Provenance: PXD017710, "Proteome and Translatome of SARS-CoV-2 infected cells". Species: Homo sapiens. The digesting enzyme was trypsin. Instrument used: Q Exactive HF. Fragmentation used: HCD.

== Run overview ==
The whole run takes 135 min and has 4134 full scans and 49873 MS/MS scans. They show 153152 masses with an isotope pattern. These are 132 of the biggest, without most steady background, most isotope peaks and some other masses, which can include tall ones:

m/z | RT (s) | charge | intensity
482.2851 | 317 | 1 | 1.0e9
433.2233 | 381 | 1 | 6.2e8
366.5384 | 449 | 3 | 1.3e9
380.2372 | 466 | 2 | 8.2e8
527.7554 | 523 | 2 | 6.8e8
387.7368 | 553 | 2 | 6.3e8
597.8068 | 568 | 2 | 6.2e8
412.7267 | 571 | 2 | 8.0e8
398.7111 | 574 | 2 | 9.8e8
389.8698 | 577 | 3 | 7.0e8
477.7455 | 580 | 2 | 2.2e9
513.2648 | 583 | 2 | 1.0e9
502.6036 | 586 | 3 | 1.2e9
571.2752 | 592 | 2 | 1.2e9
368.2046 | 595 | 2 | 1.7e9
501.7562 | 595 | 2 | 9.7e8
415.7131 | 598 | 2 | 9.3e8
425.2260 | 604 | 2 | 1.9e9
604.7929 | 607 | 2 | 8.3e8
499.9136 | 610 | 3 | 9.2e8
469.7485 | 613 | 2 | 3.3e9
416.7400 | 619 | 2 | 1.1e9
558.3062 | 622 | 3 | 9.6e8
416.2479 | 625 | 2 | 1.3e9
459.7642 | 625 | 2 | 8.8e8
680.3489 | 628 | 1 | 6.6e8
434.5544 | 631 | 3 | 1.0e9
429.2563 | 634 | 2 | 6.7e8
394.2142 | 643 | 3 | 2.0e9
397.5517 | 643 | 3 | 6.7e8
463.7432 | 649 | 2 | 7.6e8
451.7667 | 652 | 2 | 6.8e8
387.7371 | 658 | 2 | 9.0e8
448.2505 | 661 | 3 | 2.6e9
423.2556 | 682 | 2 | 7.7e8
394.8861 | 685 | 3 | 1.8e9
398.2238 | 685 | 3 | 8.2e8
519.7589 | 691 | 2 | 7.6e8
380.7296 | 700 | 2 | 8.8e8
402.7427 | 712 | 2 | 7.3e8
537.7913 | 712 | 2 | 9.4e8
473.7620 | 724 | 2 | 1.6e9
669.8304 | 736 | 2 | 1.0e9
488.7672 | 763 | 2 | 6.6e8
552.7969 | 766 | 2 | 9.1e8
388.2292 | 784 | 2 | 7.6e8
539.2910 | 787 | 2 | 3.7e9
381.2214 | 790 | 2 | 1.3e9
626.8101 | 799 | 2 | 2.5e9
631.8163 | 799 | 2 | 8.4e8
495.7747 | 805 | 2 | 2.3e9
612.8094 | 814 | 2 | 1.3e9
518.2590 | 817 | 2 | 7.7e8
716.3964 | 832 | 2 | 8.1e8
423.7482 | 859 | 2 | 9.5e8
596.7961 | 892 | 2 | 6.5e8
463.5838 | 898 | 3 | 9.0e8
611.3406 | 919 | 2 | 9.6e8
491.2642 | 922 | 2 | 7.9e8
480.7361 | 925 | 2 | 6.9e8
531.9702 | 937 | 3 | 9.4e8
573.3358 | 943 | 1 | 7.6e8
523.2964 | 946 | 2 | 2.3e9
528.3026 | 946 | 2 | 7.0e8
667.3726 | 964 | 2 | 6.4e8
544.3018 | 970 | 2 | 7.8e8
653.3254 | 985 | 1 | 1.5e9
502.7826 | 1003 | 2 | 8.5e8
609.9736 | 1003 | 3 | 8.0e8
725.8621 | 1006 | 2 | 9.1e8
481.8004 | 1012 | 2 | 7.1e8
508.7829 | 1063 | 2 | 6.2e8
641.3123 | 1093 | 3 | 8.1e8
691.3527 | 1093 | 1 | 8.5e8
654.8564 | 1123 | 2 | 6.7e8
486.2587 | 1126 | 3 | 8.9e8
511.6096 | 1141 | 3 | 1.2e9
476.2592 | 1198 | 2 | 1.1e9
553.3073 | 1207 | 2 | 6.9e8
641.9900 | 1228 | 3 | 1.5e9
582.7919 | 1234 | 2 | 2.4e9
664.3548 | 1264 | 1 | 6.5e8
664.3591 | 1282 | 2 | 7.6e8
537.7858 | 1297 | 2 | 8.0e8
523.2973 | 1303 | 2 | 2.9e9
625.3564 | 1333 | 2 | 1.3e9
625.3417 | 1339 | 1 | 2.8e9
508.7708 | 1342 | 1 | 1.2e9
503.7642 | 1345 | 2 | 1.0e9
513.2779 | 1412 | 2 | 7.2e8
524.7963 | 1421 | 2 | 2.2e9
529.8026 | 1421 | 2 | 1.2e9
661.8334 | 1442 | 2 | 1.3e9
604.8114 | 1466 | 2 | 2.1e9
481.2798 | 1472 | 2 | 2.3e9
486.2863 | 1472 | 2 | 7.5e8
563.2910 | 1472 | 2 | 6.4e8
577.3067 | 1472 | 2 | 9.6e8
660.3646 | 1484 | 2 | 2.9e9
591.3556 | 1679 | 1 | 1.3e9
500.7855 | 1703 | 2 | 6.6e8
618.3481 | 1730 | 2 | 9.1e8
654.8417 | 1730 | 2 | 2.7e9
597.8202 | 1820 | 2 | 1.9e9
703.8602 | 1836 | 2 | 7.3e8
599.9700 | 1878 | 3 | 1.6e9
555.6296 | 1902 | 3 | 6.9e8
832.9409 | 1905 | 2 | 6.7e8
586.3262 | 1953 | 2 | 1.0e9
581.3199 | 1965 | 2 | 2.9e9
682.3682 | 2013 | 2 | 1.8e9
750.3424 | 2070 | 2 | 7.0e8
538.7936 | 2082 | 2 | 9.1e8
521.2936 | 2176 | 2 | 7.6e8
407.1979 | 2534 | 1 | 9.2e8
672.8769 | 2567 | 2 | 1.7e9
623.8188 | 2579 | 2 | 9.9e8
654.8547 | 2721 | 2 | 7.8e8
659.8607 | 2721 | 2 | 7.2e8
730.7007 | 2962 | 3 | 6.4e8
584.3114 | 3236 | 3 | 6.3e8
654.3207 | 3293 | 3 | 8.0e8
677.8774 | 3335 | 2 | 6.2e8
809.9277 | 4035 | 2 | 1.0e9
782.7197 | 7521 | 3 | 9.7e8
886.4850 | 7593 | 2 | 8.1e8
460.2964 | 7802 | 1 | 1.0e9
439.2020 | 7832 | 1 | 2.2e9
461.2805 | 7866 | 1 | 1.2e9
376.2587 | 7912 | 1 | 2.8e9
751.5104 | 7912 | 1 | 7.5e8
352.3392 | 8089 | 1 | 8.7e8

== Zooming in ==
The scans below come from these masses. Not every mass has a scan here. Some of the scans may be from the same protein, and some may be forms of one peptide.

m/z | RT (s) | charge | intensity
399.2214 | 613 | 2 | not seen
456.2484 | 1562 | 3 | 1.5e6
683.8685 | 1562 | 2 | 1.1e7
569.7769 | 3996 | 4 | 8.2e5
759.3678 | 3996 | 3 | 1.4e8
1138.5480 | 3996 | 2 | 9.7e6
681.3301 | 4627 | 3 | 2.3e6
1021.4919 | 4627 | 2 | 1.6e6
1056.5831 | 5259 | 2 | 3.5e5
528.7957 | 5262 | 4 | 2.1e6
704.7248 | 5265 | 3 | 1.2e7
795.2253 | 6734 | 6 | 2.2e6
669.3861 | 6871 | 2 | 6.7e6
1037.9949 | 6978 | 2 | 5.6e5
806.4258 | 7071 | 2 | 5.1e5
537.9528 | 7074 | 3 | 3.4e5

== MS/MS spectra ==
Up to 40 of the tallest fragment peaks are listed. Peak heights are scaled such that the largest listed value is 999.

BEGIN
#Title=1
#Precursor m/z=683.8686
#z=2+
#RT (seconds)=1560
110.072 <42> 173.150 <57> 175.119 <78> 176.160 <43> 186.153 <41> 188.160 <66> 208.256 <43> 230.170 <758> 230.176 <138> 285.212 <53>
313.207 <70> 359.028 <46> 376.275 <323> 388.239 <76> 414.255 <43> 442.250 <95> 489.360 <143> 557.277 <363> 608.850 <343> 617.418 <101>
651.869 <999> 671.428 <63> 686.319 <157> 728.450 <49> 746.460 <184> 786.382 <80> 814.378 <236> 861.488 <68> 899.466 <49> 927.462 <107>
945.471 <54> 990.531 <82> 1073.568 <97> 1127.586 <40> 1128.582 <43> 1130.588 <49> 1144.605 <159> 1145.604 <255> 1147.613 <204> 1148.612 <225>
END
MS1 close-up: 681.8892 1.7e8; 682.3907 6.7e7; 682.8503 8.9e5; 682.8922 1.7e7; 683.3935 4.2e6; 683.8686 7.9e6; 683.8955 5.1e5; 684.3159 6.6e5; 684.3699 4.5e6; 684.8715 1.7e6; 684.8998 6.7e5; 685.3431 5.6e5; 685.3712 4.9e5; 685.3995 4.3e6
Sequence: (+229.16)-M(+15.99)EDEQLK(+229.16)
Confidence: 99%
Alternative assignments: none
Source protein: Copper chaperone for superoxide dismutase (CCS, O14618)
Peak labels:
* 230.17 = intact tag
* 376.28 = y1+
* 442.25 = b2-CH4SO+
* 489.36 = y2+
* 557.28 = b3-CH4SO+
* 617.42 = y3+
* 651.87 = prec-CH4SO++
* 686.32 = b4-CH4SO+
* 728.45 = y4-H2O+
* 746.46 = y4+
* 814.38 = b5-CH4SO+
* 861.49 = y5+
* 927.46 = b6-CH4SO+
* 990.53 = y6+

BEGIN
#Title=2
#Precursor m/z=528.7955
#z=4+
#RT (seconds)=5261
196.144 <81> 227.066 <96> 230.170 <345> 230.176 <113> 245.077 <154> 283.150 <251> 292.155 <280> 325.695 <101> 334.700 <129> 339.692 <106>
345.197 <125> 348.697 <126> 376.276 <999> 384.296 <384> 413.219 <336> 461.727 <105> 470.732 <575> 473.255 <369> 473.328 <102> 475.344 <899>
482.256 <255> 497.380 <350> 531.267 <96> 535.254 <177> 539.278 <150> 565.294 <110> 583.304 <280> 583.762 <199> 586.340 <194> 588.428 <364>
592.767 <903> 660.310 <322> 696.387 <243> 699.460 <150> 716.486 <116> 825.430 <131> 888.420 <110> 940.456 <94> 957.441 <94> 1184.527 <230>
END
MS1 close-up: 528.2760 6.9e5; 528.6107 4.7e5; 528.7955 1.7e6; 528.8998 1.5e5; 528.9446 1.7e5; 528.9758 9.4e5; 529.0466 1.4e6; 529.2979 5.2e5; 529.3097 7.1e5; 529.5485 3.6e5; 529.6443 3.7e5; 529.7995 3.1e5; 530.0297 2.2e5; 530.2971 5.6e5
Sequence: (+229.16)-DHTLEDEDVIQIVK(+229.16)
Confidence: 99%
Alternative assignments: none
Source protein: Developmentally-regulated GTP-binding protein 1 (DRG1, Q9Y295)
Peak labels:
* 227.07 = int ED-H2O
* 230.17 = intact tag
* 245.08 = int ED
* 283.15 = b3-H2O++
* 292.16 = b3++
* 339.69 = b4-H2O++
* 345.20 = b1+
* 348.70 = b4++
* 376.28 = y1+
* 413.22 = b5++
* 461.73 = b6-H2O++
* 470.73 = b6++
* 475.34 = y2+
* 482.26 = b2+
* 535.25 = b7++
* 565.29 = b3-H2O+
* 583.30 = b3+
* 583.76 = b8-H2O++
* 588.43 = y3+
* 592.77 = b8++
* 696.39 = b4+
* 699.46 = y4-NH3+
* 716.49 = y4+
* 825.43 = b5+
* 940.46 = b6+
* 1184.53 = b8+

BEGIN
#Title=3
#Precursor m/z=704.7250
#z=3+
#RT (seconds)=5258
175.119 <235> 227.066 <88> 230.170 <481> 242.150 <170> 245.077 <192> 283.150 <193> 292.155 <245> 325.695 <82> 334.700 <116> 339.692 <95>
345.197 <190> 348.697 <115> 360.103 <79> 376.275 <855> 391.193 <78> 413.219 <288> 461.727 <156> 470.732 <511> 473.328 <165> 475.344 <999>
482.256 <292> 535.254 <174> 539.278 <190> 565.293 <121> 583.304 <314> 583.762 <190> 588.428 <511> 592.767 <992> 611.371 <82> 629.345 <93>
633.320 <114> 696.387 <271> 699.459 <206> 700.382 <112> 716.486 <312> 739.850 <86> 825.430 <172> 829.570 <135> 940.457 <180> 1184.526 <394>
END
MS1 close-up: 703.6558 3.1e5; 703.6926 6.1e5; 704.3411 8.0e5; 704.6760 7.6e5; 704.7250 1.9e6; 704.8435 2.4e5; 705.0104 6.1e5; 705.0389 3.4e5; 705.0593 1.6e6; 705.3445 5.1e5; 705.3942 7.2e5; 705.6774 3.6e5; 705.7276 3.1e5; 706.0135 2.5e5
The same neutral mass as scan 2, in a different charge state and at about the same time. The peaks in common include that scan's b6++, b7++, b8+, b8++, y1+, y2+, y3+ and y4+.
Sequence: (+229.16)-DHTLEDEDVIQIVK(+229.16)
Confidence: 99%
Alternative assignments: none
Source protein: Developmentally-regulated GTP-binding protein 1 (DRG1, Q9Y295)
Peak labels:
* 227.07 = int ED-H2O
* 230.17 = intact tag
* 242.15 = int IQ
* 245.08 = int ED
* 283.15 = b3-H2O++
* 292.16 = b3++
* 339.69 = b4-H2O++
* 345.20 = b1+
* 348.70 = b4++
* 360.10 = int DED
* 376.28 = y1+
* 413.22 = b5++
* 461.73 = b6-H2O++
* 470.73 = b6++
* 475.34 = y2+
* 482.26 = b2+
* 535.25 = b7++
* 565.29 = b3-H2O+
* 583.30 = b3+
* 583.76 = b8-H2O++
* 588.43 = y3+
* 592.77 = b8++
* 696.39 = b4+
* 699.46 = y4-NH3+
* 700.38 = y10-NH3++
* 716.49 = y4+
* 825.43 = b5+
* 829.57 = y5+
* 940.46 = b6+
* 1184.53 = b8+

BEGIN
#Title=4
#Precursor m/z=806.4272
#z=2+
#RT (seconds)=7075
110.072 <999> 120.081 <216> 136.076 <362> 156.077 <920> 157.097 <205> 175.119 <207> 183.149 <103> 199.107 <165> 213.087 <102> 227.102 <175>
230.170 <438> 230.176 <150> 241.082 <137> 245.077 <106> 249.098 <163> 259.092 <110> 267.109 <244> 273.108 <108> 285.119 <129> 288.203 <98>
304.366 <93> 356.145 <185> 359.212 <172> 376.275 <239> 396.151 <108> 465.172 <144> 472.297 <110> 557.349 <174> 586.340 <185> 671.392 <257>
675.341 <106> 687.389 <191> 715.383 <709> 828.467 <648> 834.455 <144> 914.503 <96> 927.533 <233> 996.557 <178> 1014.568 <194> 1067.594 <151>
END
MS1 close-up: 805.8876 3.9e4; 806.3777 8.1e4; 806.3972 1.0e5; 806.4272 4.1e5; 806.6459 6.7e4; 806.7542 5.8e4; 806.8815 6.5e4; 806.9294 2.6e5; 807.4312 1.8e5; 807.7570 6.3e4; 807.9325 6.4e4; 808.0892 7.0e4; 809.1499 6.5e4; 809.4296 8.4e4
Sequence: (+229.16)-ELNELVSAIEEH
Confidence: 99%
Alternative assignments: none
Source protein: Phosphopentomutase (PGM2, Q96G03)
Peak labels:
* 110.07 = imm(H)
* 156.08 = y1+
* 230.17 = intact tag
* 241.08 = int EE-H2O
* 259.09 = int EE
* 267.11 = y2-H2O+
* 285.12 = y2+
* 359.21 = b1+
* 396.15 = y3-H2O+
* 472.30 = b2+
* 586.34 = b3+
* 687.39 = a4+
* 715.38 = b4+
* 828.47 = b5+
* 927.53 = b6+
* 996.56 = b7-H2O+
* 1014.57 = b7+
* 1067.59 = b8-H2O+

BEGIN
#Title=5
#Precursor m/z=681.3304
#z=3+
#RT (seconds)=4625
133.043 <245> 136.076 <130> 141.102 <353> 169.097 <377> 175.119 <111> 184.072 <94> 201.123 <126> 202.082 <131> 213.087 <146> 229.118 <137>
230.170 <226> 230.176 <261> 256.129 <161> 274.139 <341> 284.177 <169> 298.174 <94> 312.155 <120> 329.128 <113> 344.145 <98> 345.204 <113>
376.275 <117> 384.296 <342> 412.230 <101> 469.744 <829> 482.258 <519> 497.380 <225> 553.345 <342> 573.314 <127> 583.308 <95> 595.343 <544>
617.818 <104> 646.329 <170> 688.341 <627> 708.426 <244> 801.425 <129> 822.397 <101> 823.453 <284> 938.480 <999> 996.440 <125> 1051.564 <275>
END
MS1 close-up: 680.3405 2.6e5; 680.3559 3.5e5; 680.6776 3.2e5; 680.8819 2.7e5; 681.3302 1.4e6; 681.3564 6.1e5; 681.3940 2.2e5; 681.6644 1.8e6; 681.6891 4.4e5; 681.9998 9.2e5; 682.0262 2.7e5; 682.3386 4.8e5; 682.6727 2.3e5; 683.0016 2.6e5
Sequence: (+229.16)-HDIIDDINSGAVEC(+57.02)PAS
Confidence: 99%
Alternative assignments: none
Source protein: Large ribosomal subunit protein uL11 (RPL12, P30050)
Peak labels:
* 133.04 = imm(C(cam))
* 141.10 = int PA-CO
* 169.10 = int PA
* 184.07 = int NS-H2O
* 201.12 = int DI-CO
* 202.08 = int NS
* 229.12 = int DI
* 230.17 = intact tag
* 256.13 = y3-H2O+
* 274.14 = y3+
* 298.17 = b3++
* 329.13 = int C(+57.02)PA
* 344.15 = int IDD
* 412.23 = b5++
* 469.74 = b6++
* 482.26 = b2+
* 583.31 = b8++
* 595.34 = b3+
* 617.82 = b9-H2O++
* 646.33 = b10-H2O++
* 708.43 = b4+
* 823.45 = b5+
* 938.48 = b6+
* 1051.56 = b7+

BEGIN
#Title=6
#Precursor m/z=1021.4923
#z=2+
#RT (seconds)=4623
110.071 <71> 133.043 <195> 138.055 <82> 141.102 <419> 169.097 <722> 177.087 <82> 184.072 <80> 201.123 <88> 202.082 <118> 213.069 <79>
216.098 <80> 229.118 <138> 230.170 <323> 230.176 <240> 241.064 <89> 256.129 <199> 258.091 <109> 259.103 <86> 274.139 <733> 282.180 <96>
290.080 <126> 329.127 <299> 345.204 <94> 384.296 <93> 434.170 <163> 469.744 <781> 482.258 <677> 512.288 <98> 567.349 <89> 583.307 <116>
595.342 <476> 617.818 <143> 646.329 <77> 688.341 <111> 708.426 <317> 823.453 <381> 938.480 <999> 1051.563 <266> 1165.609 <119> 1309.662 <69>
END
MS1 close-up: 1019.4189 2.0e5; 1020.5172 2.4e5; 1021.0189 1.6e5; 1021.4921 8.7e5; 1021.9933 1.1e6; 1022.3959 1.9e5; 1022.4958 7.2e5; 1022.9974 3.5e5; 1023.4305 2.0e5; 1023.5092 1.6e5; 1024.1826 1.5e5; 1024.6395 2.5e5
The same neutral mass as scan 5, in a different charge state and at about the same time. Recurring here: scan 5's b2+, b3+, b4+, b5+, b6+, b7+, b8++ and y3+.
Sequence: (+229.16)-HDIIDDINSGAVEC(+57.02)PAS
Confidence: 99%
Alternative assignments: none
Source protein: Large ribosomal subunit protein uL11 (RPL12, P30050)
Peak labels:
* 110.07 = imm(H)
* 133.04 = imm(C(cam))
* 141.10 = int PA-CO
* 169.10 = int PA
* 177.09 = y2+
* 184.07 = int NS-H2O
* 201.12 = int DI-CO
* 202.08 = int NS
* 216.10 = int SGA
* 229.12 = int DI
* 230.17 = intact tag
* 256.13 = y3-H2O+
* 258.09 = int C(+57.02)P
* 259.10 = int NSG
* 274.14 = y3+
* 290.08 = int EC(+57.02)
* 329.13 = int C(+57.02)PA
* 434.17 = y4+
* 482.26 = b2+
* 567.35 = a3+
* 583.31 = b8++
* 595.34 = b3+
* 617.82 = b9-H2O++
* 646.33 = b10-H2O++
* 708.43 = b4+
* 823.45 = b5+
* 938.48 = b6+
* 1051.56 = b7+
* 1165.61 = b8+
* 1309.66 = b10+

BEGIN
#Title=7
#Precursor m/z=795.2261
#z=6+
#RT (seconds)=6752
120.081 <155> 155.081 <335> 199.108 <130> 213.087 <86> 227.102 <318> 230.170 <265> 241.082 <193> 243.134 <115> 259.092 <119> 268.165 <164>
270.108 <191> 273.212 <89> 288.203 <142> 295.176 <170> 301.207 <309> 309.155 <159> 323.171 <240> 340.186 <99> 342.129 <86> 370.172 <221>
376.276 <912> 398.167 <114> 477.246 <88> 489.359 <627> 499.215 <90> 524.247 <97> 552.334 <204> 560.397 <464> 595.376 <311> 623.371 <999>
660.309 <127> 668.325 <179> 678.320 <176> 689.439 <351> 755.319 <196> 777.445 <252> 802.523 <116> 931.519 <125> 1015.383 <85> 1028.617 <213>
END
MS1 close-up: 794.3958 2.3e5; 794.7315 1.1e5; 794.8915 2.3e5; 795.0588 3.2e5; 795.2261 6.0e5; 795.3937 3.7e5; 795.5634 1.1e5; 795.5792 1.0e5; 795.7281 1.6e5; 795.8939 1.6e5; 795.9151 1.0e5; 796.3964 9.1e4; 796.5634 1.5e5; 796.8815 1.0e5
Sequence: no reliable match

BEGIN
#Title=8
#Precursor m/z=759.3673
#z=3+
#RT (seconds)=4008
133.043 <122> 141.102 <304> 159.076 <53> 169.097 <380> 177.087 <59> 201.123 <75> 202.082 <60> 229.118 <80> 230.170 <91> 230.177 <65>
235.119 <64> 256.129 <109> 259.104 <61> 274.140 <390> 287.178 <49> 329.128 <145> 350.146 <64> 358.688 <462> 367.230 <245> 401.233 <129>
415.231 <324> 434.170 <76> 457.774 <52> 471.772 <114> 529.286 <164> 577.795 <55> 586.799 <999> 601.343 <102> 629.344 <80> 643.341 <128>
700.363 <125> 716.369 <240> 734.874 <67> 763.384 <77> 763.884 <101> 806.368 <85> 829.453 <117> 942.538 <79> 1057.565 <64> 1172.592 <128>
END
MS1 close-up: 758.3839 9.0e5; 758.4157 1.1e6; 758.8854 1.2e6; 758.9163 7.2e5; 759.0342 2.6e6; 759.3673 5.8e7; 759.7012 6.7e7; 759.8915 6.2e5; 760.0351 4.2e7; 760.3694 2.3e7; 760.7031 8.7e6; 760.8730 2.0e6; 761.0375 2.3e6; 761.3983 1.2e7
Against scan 6, this peptide measures about 234.11 Da heavier. Recurring here: that scan's y2+, y3+ and y4+. Moved by the same mass: scan 6's b2+ to 716.37 (b4+ here), b3+ to 829.45 (b5+ here), b4+ to 942.54 (b6+ here), b5+ to 1057.57 (b7+ here), b6+ to 1172.59 (b8+ here).
Sequence: (+229.16)-HPHDIIDDINSGAVEC(+57.02)PAS
Confidence: 99%
Alternative assignments: none
Source protein: Large ribosomal subunit protein uL11 (RPL12, P30050)
Peak labels:
* 133.04 = imm(C(cam))
* 141.10 = int PA-CO
* 159.08 = y2-H2O+
* 169.10 = int PA
* 177.09 = y2+
* 201.12 = int DI-CO
* 202.08 = int NS
* 229.12 = int DI
* 230.17 = intact tag
* 235.12 = int PH
* 256.13 = y3-H2O+
* 259.10 = int NSG
* 274.14 = y3+
* 329.13 = int C(+57.02)PA
* 350.15 = int PHD
* 358.69 = b4++
* 367.23 = b1+
* 415.23 = b5++
* 434.17 = y4+
* 471.77 = b6++
* 529.29 = b7++
* 577.80 = b8-H2O++
* 586.80 = b8++
* 601.34 = b3+
* 643.34 = b9++
* 700.36 = b10++
* 716.37 = b4+
* 734.87 = b11-H2O++
* 763.38 = b12-H2O++
* 763.88 = b12-NH3++
* 829.45 = b5+
* 942.54 = b6+
* 1057.57 = b7+
* 1172.59 = b8+

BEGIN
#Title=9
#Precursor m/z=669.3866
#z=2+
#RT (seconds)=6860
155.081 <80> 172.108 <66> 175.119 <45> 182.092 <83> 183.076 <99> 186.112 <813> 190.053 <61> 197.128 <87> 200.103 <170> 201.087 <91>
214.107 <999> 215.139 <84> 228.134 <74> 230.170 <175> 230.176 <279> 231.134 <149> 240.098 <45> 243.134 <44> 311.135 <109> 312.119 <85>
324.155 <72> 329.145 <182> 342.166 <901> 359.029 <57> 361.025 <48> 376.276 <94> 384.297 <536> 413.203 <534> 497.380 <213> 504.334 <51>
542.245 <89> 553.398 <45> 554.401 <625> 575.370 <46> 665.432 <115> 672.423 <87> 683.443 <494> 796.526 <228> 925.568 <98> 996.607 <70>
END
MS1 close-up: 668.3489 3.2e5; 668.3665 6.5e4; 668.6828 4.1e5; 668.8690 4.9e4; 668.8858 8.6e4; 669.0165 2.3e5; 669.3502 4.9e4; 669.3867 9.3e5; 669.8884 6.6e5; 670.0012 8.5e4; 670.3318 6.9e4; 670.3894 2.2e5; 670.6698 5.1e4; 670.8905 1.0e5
Sequence: unassigned

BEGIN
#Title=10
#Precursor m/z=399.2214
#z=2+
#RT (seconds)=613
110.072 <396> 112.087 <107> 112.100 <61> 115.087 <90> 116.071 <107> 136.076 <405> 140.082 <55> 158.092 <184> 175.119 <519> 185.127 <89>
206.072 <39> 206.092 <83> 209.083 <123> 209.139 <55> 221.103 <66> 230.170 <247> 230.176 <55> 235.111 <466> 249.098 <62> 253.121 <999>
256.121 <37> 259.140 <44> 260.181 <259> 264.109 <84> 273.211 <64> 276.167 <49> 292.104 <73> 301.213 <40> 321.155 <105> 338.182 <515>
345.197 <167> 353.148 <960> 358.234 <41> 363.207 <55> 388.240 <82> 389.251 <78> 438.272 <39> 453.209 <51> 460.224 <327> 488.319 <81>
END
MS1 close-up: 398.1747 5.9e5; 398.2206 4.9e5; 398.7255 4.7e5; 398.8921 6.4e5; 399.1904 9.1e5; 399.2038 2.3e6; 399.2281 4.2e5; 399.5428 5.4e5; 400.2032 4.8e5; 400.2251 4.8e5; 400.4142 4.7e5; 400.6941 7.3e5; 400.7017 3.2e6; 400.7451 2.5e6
Sequence: unassigned

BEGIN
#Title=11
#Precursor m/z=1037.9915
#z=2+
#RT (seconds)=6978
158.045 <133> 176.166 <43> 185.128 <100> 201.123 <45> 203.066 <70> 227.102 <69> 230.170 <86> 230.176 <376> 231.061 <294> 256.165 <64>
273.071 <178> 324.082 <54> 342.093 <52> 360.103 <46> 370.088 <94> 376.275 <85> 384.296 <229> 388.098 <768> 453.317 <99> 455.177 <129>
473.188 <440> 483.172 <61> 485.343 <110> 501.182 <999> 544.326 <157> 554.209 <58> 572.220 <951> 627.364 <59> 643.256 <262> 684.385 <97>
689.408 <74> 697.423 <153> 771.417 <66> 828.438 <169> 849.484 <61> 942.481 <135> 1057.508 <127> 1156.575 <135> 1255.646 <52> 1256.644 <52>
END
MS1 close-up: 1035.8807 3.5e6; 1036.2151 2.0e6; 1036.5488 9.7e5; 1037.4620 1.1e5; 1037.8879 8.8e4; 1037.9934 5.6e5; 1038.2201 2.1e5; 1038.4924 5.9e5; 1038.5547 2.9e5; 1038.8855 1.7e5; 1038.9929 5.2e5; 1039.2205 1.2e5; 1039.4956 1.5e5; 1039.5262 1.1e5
Sequence: unidentified

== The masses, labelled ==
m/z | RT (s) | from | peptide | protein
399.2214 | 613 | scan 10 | unassigned | -
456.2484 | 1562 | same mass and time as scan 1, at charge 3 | (+229.16)-M(+15.99)EDEQLK(+229.16) | CCS
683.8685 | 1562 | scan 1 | (+229.16)-M(+15.99)EDEQLK(+229.16) | CCS
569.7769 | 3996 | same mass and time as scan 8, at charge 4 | (+229.16)-HPHDIIDDINSGAVEC(+57.02)PAS | RPL12
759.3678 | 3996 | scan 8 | (+229.16)-HPHDIIDDINSGAVEC(+57.02)PAS | RPL12
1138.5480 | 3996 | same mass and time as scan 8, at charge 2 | (+229.16)-HPHDIIDDINSGAVEC(+57.02)PAS | RPL12
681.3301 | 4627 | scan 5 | (+229.16)-HDIIDDINSGAVEC(+57.02)PAS | RPL12
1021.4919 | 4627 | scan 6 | (+229.16)-HDIIDDINSGAVEC(+57.02)PAS | RPL12
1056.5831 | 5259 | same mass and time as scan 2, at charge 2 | (+229.16)-DHTLEDEDVIQIVK(+229.16) | DRG1
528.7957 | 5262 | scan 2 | (+229.16)-DHTLEDEDVIQIVK(+229.16) | DRG1
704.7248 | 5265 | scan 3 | (+229.16)-DHTLEDEDVIQIVK(+229.16) | DRG1
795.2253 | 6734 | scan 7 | unassigned | -
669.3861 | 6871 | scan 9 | unassigned | -
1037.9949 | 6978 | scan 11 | unassigned | -
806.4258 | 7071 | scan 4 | (+229.16)-ELNELVSAIEEH | PGM2
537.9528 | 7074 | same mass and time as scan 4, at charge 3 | (+229.16)-ELNELVSAIEEH | PGM2

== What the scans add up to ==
- Scans 5, 6 and 8: 2 peptides of Large ribosomal subunit protein uL11 (RPL12, P30050). These scans cover residues 147-165 of its 165 residues.